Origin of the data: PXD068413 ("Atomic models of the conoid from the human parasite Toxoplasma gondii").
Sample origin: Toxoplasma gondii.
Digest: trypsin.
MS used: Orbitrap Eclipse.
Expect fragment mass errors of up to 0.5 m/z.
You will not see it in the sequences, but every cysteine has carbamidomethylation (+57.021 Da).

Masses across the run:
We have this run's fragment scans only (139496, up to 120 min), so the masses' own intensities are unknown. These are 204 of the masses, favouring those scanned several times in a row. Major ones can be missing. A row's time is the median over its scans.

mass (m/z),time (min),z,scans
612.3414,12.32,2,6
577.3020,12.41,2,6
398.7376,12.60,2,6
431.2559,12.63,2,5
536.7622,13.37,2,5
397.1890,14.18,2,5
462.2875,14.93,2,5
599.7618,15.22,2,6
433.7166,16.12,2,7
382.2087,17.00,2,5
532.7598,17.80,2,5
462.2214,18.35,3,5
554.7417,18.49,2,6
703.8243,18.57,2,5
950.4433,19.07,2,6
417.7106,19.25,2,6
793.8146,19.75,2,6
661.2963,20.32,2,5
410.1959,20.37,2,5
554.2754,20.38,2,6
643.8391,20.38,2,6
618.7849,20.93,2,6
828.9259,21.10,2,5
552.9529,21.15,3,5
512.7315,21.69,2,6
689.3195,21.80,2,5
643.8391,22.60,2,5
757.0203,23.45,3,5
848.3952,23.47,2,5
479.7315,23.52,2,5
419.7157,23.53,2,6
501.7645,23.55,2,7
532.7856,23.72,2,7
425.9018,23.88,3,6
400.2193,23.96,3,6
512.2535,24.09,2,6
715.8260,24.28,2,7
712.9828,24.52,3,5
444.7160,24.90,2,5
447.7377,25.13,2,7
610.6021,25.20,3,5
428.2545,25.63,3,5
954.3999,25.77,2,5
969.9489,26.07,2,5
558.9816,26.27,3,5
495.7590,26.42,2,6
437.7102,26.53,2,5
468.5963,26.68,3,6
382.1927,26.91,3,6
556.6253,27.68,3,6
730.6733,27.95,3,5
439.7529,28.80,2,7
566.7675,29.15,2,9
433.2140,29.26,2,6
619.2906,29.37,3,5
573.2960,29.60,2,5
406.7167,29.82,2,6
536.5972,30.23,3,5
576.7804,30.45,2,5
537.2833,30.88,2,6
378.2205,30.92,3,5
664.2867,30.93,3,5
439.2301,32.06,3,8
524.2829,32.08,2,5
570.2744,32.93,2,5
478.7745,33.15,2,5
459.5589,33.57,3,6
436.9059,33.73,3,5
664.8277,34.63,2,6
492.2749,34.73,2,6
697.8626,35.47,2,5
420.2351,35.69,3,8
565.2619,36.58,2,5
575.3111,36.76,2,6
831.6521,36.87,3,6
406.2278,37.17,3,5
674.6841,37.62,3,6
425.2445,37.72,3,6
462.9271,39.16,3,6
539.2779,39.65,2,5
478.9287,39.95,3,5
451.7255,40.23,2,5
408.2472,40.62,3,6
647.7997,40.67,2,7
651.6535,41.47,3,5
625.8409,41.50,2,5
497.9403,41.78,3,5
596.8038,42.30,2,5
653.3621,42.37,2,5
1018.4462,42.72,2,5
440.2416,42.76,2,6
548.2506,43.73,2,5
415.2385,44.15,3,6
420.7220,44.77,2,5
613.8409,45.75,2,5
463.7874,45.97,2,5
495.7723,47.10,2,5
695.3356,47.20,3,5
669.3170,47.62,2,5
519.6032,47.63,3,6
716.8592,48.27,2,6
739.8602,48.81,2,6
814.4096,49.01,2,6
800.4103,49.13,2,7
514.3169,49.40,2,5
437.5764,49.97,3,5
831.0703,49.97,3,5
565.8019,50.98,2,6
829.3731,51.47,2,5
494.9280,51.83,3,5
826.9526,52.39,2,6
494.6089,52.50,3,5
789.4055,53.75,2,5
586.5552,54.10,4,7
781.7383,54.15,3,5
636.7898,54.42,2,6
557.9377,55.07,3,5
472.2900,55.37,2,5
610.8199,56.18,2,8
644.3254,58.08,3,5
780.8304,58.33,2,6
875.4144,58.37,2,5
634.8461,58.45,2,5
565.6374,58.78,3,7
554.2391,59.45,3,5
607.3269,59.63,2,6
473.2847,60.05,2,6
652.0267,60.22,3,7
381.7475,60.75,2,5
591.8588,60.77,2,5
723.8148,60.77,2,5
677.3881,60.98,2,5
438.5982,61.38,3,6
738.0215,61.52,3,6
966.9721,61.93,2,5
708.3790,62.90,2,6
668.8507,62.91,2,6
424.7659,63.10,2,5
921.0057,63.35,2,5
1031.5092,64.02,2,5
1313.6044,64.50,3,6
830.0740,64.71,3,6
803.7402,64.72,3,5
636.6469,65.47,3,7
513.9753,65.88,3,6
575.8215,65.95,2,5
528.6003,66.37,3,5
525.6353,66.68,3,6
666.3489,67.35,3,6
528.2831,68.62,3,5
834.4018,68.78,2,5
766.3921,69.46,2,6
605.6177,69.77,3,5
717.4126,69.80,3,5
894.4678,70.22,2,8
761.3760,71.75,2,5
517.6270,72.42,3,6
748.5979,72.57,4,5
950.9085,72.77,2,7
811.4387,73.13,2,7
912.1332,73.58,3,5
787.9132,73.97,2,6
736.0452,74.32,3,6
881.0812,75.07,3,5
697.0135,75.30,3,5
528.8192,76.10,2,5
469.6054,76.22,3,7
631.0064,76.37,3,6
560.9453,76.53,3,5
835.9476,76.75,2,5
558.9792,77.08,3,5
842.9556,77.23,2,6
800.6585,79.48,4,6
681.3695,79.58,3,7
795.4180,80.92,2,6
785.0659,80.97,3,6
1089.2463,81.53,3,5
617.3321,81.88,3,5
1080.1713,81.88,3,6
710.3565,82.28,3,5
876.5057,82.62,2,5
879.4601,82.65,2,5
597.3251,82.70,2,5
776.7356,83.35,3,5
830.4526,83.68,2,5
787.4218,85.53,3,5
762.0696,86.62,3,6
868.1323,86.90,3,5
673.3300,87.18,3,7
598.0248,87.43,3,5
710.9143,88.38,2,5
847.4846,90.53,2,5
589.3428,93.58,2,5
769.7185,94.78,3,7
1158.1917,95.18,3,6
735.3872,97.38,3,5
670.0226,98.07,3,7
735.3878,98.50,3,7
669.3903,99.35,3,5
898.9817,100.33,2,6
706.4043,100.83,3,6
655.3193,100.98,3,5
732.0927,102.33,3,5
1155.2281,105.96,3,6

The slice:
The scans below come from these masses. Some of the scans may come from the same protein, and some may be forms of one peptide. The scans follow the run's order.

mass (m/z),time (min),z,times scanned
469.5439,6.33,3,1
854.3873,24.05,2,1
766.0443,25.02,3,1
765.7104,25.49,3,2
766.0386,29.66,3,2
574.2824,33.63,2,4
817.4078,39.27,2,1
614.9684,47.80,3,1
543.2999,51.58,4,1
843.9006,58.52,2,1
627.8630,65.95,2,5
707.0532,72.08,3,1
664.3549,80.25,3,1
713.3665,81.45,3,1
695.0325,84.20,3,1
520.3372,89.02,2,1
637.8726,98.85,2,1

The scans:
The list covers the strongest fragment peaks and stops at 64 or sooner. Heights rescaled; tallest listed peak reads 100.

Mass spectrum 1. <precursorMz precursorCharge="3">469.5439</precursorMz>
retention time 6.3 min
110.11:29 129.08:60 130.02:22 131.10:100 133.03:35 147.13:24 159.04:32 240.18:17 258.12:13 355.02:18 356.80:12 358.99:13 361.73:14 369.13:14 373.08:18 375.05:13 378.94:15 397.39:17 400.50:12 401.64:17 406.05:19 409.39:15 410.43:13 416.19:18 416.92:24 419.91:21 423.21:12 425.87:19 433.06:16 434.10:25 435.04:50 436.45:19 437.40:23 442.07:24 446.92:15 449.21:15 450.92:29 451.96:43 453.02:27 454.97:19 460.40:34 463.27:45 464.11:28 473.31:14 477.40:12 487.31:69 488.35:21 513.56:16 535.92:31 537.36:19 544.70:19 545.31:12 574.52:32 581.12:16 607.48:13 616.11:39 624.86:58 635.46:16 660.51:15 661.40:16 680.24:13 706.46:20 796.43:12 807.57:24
Interpreted peaks: 147.13 y1+ | 435.04 y3+ | 635.46 y5+ | 706.46 y6+ | 807.57 y7+ | 544.70 y10++ | 624.86 y11++ | 660.51 y12++ | 159.04 b2+ | 406.05 b4+ | 463.27 b5+ | 437.40 b9++ | 129.08 y1-H2O+ | 131.10 a2+ | 110.11 imm. H
Candidate: SACSGHTATVCQK
Confidence: 0.99
Close rivals: none found
Source protein: Uncharacterized protein (TGME49_309885, S8GCX2)

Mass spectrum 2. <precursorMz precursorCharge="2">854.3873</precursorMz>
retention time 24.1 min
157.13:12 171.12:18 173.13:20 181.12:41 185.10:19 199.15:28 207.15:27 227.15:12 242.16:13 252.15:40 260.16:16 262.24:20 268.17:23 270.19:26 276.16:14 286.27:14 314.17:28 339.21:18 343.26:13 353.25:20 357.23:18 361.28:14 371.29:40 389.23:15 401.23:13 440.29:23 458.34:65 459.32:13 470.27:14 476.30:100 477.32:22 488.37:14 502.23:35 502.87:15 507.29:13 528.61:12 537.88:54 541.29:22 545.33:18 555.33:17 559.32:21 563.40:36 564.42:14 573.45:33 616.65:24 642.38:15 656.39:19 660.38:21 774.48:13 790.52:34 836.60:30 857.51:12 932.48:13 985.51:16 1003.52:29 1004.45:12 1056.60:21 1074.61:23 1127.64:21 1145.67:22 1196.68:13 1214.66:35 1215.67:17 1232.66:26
Interpreted peaks: 207.15 y2+ | 476.30 y5+ | 563.40 y6+ | 185.10 b2+ | 314.17 b3+ | 401.23 b4+ | 488.37 b5+ | 559.32 b6+ | 660.38 b7+ | 774.48 b9+ | 932.48 b11+ | 1003.52 b12+ | 1074.61 b13+ | 1145.67 b14+ | 1232.66 b15+ | 361.28 y4-H2O+ | 458.34 y5-H2O+ | 545.33 y6-H2O+ | 470.27 b5-H2O+ | 541.29 b6-H2O+ | 642.38 b7-H2O+ | 857.51 b10-H2O+ | 985.51 b12-H2O+ | 1056.60 b13-H2O+ | 1127.64 b14-H2O+ | 1214.66 b15-H2O+ | 157.13 a2+ | 286.27 a3+ | 459.32 y5-H2O+ 13C | 477.32 y5+ 13C | 564.42 y6+ 13C | 1004.45 b12+ 13C | 1215.67 b15-H2O+ 13C
Candidate: SPESSATGGTGAAASPTATS
Confidence: 0.99
Close rivals: none found
Source protein: Formate-nitrite transporter 1 (TGME49_209800, A0A125YSC7)

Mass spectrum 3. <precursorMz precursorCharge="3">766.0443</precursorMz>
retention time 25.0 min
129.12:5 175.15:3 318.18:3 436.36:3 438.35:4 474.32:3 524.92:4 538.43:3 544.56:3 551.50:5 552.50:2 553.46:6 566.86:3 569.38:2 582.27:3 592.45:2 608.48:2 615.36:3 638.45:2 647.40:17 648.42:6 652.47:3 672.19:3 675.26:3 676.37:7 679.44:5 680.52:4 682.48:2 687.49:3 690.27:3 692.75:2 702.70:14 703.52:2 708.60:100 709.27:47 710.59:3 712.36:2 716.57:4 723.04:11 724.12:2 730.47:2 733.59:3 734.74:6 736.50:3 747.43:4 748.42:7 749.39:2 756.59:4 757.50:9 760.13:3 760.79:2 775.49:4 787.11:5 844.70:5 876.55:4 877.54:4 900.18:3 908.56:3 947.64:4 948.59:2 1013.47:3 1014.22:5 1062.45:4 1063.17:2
Interpreted peaks: 175.15 y1+ | 647.40 y6+ | 775.49 y7+ | 876.55 y8+ | 947.64 y9+ | 566.86 y12++ | 723.04 y15++ | 787.11 y17++ | 708.60 y22+++ | 608.48 b6+ | 757.50 y7-H2O+ | 702.70 y22-H2O+++ | 648.42 y6+ 13C
Candidate: ATPPLQDGAPTNGGAATKPSCGAR picked at isotope +1
Confidence: 0.98
Close rivals: none found
Source protein: Transmembrane protein (TGME49_247410, A0A125YRP2)

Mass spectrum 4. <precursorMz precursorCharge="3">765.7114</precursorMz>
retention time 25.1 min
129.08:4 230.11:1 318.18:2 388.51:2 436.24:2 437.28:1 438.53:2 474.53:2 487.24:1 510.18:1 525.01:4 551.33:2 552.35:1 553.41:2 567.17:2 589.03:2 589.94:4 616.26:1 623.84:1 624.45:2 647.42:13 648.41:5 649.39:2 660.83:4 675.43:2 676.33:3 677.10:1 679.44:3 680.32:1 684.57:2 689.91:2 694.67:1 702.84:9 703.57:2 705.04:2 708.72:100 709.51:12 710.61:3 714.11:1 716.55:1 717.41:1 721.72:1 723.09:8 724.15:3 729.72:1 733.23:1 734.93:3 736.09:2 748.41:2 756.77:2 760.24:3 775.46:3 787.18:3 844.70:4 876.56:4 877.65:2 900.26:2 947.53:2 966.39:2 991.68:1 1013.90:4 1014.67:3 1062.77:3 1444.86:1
Interpreted peaks: 647.42 y6+ | 775.46 y7+ | 388.51 y7++ | 876.56 y8+ | 947.53 y9+ | 723.09 y15++ | 787.18 y17++ | 844.70 y18++ | 1013.90 y21++ | 676.33 y21+++ | 708.72 y22+++ | 702.84 y22-H2O+++ or y22-NH3+++ | 648.41 y6+ 13C | 877.65 y8+ 13C
Candidate: ATPPLQDGAPTNGGAATKPSCGAR
Confidence: 0.90
Close rivals: none found
Source protein: Transmembrane protein (TGME49_247410, A0A125YRP2)

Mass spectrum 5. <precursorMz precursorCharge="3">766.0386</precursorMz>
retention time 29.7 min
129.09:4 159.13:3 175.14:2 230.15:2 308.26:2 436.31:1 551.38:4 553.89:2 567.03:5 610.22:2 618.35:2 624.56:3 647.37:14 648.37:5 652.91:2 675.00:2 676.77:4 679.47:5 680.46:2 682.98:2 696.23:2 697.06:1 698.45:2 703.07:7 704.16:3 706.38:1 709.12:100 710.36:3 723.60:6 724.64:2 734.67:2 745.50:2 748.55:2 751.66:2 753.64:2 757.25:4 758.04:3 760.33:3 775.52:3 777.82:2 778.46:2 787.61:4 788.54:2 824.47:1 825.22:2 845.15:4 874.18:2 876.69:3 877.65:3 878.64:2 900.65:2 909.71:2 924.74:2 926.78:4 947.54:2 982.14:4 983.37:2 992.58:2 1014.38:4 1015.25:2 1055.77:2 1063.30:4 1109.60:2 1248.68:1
Against scan 4, this peptide measures about 0.98 Da heavier. Shared peaks include scan 4's y6+, y7+, y8+, y17++, y18++, y21++ and y22+++.
Interpreted peaks: 647.37 y6+ | 775.52 y7+ | 876.69 y8+ | 567.03 y12++ | 624.56 y13++ | 787.61 y17++ | 845.15 y18++ | 1014.38 y21++ | 709.12 y22+++ | 874.18 b19++ | 760.33 parent-H2O+++ | 648.37 y6+ 13C
Candidate: ATPPLQDGAPTN(+0.98)GGAATKPSCGAR
Confidence: 0.90
Close rivals: none found
Source protein: Transmembrane protein (TGME49_247410, A0A125YRP2)

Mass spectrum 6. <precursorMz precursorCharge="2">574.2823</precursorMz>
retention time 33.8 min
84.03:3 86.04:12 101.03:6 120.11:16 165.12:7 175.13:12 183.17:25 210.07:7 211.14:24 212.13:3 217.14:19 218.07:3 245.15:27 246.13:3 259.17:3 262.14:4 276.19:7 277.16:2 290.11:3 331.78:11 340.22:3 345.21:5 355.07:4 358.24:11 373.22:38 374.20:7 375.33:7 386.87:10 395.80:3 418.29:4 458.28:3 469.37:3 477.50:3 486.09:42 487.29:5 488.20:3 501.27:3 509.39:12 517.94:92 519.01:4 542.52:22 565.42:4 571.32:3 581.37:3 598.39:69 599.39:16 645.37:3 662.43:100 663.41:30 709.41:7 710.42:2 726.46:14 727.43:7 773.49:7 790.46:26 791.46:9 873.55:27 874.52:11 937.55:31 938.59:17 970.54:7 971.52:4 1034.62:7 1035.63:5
Interpreted peaks: 175.13 y1+ | 290.11 y2+ | 418.29 y3+ | 662.43 y5+ | 331.78 y5++ | 790.46 y6+ | 395.80 y6++ | 937.55 y7+ | 1034.62 y8+ | 517.94 y8++ | 211.14 b2+ | 358.24 b3+ | 486.09 b4+ | 645.37 y5-NH3+ | 773.49 y6-NH3+ | 386.87 y6-H2O++ | 340.22 b3-H2O+ | 183.17 a2+ | 458.28 a4+ | 120.11 imm. F | 487.29 b4+ 13C | 663.41 y5+ 13C | 791.46 y6+ 13C | 938.59 y7+ 13C | 1035.63 y8+ 13C
Candidate: LPFQPM(+15.99)QDR
Confidence: 0.99
Close rivals: none found
Source protein: Transmembrane protein (TGME49_247410, A0A125YRP2)

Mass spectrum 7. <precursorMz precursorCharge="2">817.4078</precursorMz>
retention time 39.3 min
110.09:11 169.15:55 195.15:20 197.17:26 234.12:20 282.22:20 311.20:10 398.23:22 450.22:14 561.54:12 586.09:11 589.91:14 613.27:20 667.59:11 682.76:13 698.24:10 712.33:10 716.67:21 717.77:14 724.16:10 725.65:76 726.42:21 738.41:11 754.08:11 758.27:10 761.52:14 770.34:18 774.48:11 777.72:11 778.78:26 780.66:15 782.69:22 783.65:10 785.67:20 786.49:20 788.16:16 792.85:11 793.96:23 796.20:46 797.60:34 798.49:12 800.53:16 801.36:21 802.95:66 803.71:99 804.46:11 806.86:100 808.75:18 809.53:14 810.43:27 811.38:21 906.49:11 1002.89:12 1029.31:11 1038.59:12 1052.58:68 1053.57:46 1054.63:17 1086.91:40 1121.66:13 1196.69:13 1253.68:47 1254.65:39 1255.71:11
Interpreted peaks: 234.12 y2+ | 450.22 y4+ | 613.27 y5+ | 712.33 y6+ | 1052.58 y10+ | 1196.69 y12+ | 1253.68 y13+ | 725.65 y15++ | 282.22 b3+ | 808.75 parent-H2O++ | 1053.57 y10+ 13C | 1254.65 y13+ 13C
Candidate: LAPVGGSPGGEVYTDSK
Confidence: 0.99
Close rivals: none found
Source protein: Domain of unknown function at the cortex 1 domain-containing protein (TGME49_305540, S8F1Q2)

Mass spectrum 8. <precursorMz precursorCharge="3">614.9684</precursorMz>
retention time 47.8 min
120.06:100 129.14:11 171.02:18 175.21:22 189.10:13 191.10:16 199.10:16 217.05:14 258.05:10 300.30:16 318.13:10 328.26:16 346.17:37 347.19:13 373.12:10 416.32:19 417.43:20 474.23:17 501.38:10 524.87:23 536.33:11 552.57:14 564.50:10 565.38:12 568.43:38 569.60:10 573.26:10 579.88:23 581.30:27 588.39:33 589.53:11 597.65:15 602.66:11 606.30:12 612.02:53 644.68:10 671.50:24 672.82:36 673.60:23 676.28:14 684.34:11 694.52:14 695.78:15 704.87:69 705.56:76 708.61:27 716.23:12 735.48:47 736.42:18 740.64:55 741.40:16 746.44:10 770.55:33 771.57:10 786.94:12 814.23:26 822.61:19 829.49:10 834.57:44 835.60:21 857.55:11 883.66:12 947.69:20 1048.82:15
Interpreted peaks: 175.21 y1+ | 416.32 y3+ | 588.39 y5+ | 735.48 y6+ | 834.57 y7+ | 947.69 y8+ | 524.87 y9++ | 568.43 y10++ | 612.02 y11++ | 704.87 y13++ | 740.64 y14++ | 814.23 y15++ | 857.55 y16++ | 346.17 b3-H2O+ | 189.10 a2+ | 474.23 b5-H2O+ or y8++ | 120.06 imm. F | 589.53 y5+ 13C | 736.42 y6+ 13C | 835.60 y7+ 13C
Candidate: ESFAGESSTLVM(+15.99)GDIKR
Confidence: 0.99
Close rivals: none found
Source protein: Formate-nitrite transporter 1 (TGME49_209800, A0A125YSC7)

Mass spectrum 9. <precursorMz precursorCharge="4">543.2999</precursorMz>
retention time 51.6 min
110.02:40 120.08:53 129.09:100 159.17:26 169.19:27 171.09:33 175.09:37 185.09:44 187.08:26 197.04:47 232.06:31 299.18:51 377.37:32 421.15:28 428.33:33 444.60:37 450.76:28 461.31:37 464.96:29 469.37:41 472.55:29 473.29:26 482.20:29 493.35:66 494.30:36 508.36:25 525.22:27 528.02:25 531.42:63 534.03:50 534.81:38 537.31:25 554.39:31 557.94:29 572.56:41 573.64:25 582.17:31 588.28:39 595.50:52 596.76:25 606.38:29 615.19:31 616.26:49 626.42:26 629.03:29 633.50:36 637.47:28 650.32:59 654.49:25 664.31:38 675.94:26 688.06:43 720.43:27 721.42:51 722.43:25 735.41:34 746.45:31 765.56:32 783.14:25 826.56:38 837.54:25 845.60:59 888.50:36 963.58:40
Interpreted peaks: 175.09 y1+ | 469.37 y3+ | 606.38 y4+ | 721.42 y5+ | 595.50 y10++ | 688.06 y12++ | 783.14 b15++ | 588.28 y4-H2O+ | 557.94 y9-H2O++ or y15+++ | 110.02 imm. H | 120.08 imm. F | 722.43 y5+ 13C
Candidate: KIEKPVTGQGAVQLDHFFR
Confidence: 0.99
Close rivals: none found
Source protein: Uncharacterized protein (TGME49_309885, S8GCX2)

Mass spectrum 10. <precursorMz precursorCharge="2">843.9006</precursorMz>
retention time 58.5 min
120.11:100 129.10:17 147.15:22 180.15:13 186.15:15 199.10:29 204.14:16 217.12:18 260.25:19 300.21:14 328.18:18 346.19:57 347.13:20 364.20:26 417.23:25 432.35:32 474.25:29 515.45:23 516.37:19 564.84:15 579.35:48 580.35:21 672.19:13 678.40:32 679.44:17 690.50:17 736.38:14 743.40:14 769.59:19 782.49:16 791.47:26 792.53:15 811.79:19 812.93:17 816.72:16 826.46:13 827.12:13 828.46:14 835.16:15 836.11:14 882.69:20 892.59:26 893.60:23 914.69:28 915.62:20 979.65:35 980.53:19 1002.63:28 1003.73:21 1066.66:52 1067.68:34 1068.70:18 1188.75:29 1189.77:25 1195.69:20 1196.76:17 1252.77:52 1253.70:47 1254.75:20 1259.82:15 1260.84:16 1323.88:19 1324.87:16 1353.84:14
Relative to scan 8, this peptide measures about 156.10 Da lighter. Shifted by that mass: that scan's y3+ to 260.25 (y2+ here), y5+ to 432.35 (y4+ here), y6+ to 579.35 (y5+ here), y7+ to 678.40 (y6+ here), y8+ to 791.47 (y7+ here).
Interpreted peaks: 147.15 y1+ | 260.25 y2+ | 432.35 y4+ | 579.35 y5+ | 678.40 y6+ | 791.47 y7+ | 892.59 y8+ | 979.65 y9+ | 1066.66 y10+ | 1195.69 y11+ | 1252.77 y12+ | 217.12 b2+ | 364.20 b3+ | 129.10 y1-H2O+ | 199.10 b2-H2O+ | 346.19 b3-H2O+ | 417.23 b4-H2O+ | 474.25 b5-H2O+ | 835.16 parent-H2O++ | 120.11 imm. F | 580.35 y5+ 13C | 679.44 y6+ 13C | 792.53 y7+ 13C | 980.53 y9+ 13C | 1067.68 y10+ 13C | 1196.76 y11+ 13C | 1253.70 y12+ 13C
Candidate: ESFAGESSTLVM(+15.99)GDIK
Confidence: 0.99
Close rivals: none found
Source protein: Formate-nitrite transporter 1 (TGME49_209800, A0A125YSC7)

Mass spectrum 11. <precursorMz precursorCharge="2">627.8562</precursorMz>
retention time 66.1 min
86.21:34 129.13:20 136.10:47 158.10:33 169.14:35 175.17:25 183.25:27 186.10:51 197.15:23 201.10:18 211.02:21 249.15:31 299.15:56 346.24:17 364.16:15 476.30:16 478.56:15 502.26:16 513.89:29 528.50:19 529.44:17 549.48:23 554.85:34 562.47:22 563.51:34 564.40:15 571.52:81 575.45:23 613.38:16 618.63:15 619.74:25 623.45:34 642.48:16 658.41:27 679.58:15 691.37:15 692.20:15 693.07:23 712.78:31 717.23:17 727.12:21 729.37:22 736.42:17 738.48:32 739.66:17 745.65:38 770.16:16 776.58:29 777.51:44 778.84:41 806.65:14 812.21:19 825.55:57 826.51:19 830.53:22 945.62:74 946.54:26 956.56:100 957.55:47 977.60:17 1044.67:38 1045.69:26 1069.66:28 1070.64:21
Interpreted peaks: 175.17 y1+ | 658.41 y5+ | 729.37 y6+ | 830.53 y7+ | 945.62 y8+ | 1044.67 y9+ | 571.52 y10++ | 211.02 b2+ | 183.25 a2+ | 946.54 y8+ 13C | 1045.69 y9+ 13C
Candidate: LPVDTAEQILR
Confidence: 0.99
Close rivals: none found
Source protein: Uncharacterized protein (TGME49_309885, S8GCX2)

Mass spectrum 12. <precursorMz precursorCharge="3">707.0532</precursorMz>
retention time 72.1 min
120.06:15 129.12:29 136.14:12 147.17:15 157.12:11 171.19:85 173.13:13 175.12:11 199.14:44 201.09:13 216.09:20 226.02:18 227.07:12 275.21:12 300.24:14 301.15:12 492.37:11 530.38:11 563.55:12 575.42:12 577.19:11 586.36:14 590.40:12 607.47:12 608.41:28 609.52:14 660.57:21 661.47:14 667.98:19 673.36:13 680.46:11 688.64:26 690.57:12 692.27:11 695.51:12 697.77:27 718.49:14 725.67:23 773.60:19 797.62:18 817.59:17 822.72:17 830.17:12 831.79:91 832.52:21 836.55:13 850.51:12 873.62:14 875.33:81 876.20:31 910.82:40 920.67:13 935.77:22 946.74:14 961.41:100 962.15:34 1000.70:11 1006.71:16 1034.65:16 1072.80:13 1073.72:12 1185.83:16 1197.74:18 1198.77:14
Interpreted peaks: 147.17 y1+ | 275.21 y2+ | 608.41 y5+ | 836.55 y7+ | 935.77 y8+ | 1072.80 y9+ | 1185.83 y10+ | 725.67 y12++ | 831.79 y14++ | 875.33 y15++ | 910.82 y16++ | 607.47 y16+++ | 961.41 y17++ | 199.14 b2+ | 300.24 b3+ | 129.12 y1-H2O+ | 590.40 y5-H2O+ | 171.19 a2+ | 136.14 imm. Y | 609.52 y5+ 13C
Candidate: VVTASPDTYLHVIDYGLKK
Confidence: 0.99
Close rivals: none found
Source protein: Formate-nitrite transporter 1 (TGME49_209800, A0A125YSC7)

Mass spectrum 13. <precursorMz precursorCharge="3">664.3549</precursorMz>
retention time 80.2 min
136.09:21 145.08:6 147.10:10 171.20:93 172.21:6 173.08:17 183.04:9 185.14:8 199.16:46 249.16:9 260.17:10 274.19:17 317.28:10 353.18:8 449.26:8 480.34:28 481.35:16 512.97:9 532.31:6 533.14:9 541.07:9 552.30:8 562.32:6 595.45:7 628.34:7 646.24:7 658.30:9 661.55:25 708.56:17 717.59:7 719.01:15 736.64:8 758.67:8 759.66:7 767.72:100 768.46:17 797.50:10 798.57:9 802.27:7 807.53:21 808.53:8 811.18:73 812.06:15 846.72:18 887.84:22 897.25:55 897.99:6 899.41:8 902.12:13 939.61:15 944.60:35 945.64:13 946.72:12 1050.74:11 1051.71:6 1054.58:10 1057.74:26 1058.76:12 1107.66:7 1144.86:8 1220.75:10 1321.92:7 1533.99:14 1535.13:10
Compared with scan 12, the neutral mass is about 128.09 Da lighter. The peaks in common include scan 12's b2+ and y1+. Moved by the same mass: that scan's y5+ to 480.34 (y4+ here), y7+ to 708.56 (y6+ here), y8+ to 807.53 (y7+ here), y9+ to 944.60 (y8+ here), y10+ to 1057.74 (y9+ here).
Interpreted peaks: 147.10 y1+ | 260.17 y2+ | 317.28 y3+ | 480.34 y4+ | 595.45 y5+ | 708.56 y6+ | 807.53 y7+ | 944.60 y8+ | 1057.74 y9+ | 1220.75 y10+ | 1321.92 y11+ | 661.55 y11++ | 719.01 y12++ | 1533.99 y13+ | 767.72 y13++ | 811.18 y14++ | 541.07 y14+++ | 846.72 y15++ | 897.25 y16++ | 199.16 b2+ | 758.67 y13-H2O++ | 171.20 a2+ | 136.09 imm. Y | 808.53 y7+ 13C | 945.64 y8+ 13C | 1058.76 y9+ 13C | 1535.13 y13+ 13C
Candidate: VVTASPDTYLHVIDYGLK
Confidence: 0.99
Close rivals: none found
Source protein: Formate-nitrite transporter 1 (TGME49_209800, A0A125YSC7)

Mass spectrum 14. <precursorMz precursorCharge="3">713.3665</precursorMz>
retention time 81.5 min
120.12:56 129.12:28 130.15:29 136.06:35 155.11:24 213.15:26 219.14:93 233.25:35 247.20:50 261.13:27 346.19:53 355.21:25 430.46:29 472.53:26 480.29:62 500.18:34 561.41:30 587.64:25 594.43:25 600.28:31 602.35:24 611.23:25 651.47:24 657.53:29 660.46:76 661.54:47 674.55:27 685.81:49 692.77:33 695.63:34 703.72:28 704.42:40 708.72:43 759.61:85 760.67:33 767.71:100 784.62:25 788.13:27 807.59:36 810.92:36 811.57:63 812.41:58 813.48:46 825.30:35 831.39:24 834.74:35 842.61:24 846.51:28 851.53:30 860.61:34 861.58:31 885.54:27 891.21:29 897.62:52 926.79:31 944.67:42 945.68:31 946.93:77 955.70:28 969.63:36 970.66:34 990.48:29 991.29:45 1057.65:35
Relative to scan 13, this peptide measures about 147.03 Da heavier. Recurring here: that scan's y4+, y6+, y7+, y8+, y9+, y13++, y14++ and y15++. Moved by the same mass: that scan's b2+ to 346.19 (b3+ here).
Interpreted peaks: 480.29 y4+ | 708.72 y6+ | 807.59 y7+ | 944.67 y8+ | 1057.65 y9+ | 611.23 y10++ | 767.71 y13++ | 810.92 y14++ | 846.51 y15++ | 946.93 y17++ | 247.20 b2+ | 346.19 b3+ | 129.12 y1-H2O+ | 130.15 y1-NH3+ | 657.53 b12-H2O++ | 120.12 a1+ | 219.14 a2+ | 136.06 imm. Y | 945.68 y8+ 13C
Candidate: M(+15.99)VVTASPDTYLHVIDYGLK
Confidence: 0.99
Close rivals: none found
Source protein: Formate-nitrite transporter 1 (TGME49_209800, A0A125YSC7)

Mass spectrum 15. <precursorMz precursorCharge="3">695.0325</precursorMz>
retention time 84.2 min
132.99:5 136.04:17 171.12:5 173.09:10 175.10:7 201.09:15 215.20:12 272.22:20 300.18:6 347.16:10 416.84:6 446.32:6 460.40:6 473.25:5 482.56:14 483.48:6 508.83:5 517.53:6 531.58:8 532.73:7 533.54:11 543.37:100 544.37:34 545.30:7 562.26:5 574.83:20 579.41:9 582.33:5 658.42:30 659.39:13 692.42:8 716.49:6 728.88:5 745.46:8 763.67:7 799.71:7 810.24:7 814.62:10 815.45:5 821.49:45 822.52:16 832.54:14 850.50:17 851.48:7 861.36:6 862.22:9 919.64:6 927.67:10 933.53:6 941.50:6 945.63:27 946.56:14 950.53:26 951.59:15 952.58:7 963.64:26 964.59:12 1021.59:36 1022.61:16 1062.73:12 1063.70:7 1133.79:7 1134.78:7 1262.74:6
Interpreted peaks: 175.10 y1+ | 446.32 y4+ | 543.37 y5+ | 272.22 y5++ | 658.42 y6+ | 821.49 y7+ | 950.53 y8+ | 1021.59 y9+ | 579.41 b6+ | 692.42 b7+ | 850.50 b9+ | 963.64 b10+ | 482.56 b10++ | 1062.73 b11+ | 1133.79 b12+ | 1262.74 b13+ | 933.53 y8-NH3+ | 745.46 b8-H2O+ | 832.54 b9-H2O+ | 215.20 a2+ | 347.16 y3+ or b7++ | 136.04 imm. Y | 544.37 y5+ 13C | 659.39 y6+ 13C | 851.48 b9+ 13C | 951.59 y8+ 13C | 964.59 b10+ 13C | 1022.61 y9+ 13C | 1063.70 b11+ 13C
Candidate: ELAAGHIASLVAEYDPVATR
Confidence: 0.99
Close rivals: none found
Source protein: Transmembrane protein (TGME49_247410, A0A125YRP2)

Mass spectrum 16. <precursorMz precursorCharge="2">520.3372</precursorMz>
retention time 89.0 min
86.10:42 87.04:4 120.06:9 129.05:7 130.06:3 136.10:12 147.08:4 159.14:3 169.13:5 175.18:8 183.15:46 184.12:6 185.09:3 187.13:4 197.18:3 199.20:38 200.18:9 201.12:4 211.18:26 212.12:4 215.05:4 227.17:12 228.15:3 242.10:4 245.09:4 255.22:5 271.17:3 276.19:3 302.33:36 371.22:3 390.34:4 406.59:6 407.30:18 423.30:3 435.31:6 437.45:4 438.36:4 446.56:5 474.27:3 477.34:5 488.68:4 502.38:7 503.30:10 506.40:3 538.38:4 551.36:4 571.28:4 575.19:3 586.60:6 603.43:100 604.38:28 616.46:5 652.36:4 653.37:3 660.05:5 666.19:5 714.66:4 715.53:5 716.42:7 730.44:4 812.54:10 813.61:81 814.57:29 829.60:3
Interpreted peaks: 175.18 y1+ | 435.31 y3+ | 603.43 y5+ | 302.33 y5++ | 716.42 y6+ | 813.61 y7+ | 407.30 y7++ | 227.17 b2+ | 437.45 b4+ | 271.17 y2-NH3+ | 199.20 a2+ | 120.06 imm. F | 604.38 y5+ 13C | 814.57 y7+ 13C
Candidate: LLPLPAFLR
Confidence: 0.99
Close rivals: none found
Source protein: Uncharacterized protein (TGME49_309885, S8GCX2)

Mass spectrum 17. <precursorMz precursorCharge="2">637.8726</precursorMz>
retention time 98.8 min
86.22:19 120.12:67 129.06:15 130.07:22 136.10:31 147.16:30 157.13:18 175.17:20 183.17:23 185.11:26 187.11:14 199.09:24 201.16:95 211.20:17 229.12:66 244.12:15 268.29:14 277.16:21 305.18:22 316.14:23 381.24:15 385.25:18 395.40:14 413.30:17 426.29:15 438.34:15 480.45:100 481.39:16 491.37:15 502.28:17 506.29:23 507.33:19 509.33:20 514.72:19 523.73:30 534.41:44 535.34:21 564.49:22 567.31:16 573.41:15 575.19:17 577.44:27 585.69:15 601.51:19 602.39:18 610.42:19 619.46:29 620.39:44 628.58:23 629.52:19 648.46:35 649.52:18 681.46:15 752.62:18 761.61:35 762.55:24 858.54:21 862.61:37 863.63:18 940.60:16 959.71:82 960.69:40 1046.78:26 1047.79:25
Interpreted peaks: no ion series assigned
Candidate: none found

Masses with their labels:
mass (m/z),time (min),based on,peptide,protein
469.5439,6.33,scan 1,SACSGHTATVCQK,Uncharacterized protein (S8GCX2)
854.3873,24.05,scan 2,SPESSATGGTGAAASPTATS,TGME49_209800
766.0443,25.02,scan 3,ATPPLQDGAPTNGGAATKPSCGAR picked at isotope +1,Transmembrane protein (A0A125YRP2)
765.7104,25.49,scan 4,ATPPLQDGAPTNGGAATKPSCGAR,Transmembrane protein (A0A125YRP2)
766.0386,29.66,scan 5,ATPPLQDGAPTN(+0.98)GGAATKPSCGAR,Transmembrane protein (A0A125YRP2)
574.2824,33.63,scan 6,LPFQPM(+15.99)QDR,Transmembrane protein (A0A125YRP2)
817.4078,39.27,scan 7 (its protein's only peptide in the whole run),LAPVGGSPGGEVYTDSK,Domain of unknown function at the cortex 1 domain-containing protein (S8F1Q2) (rests on one peptide)
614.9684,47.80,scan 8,ESFAGESSTLVM(+15.99)GDIKR,TGME49_209800
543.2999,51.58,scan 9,KIEKPVTGQGAVQLDHFFR,Uncharacterized protein (S8GCX2)
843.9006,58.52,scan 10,ESFAGESSTLVM(+15.99)GDIK,TGME49_209800
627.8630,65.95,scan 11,LPVDTAEQILR,Uncharacterized protein (S8GCX2)
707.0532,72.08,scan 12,VVTASPDTYLHVIDYGLKK,TGME49_209800
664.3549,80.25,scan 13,VVTASPDTYLHVIDYGLK,TGME49_209800
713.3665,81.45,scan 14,M(+15.99)VVTASPDTYLHVIDYGLK,TGME49_209800
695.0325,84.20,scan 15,ELAAGHIASLVAEYDPVATR,Transmembrane protein (A0A125YRP2)
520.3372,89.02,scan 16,LLPLPAFLR,Uncharacterized protein (S8GCX2)
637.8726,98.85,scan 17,not assigned,-

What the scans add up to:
- Scans 1, 9, 11 and 16: 4 peptides of Uncharacterized protein (TGME49_309885, S8GCX2). These scans cover residues 25-37, 440-458, 464-474 and 1004-1012 of its 1012 residues.
- Scans 2, 8, 10, 12, 13 and 14: 6 peptides of Formate-nitrite transporter 1 (TGME49_209800, A0A125YSC7). These scans cover residues 1-20, 317-333 and 393-412 of its 412 residues.
- Scans 3, 4, 5, 6 and 15: 3 peptides of Transmembrane protein (TGME49_247410, A0A125YRP2). These scans cover residues 2-25 and 95-123 of its 126 residues.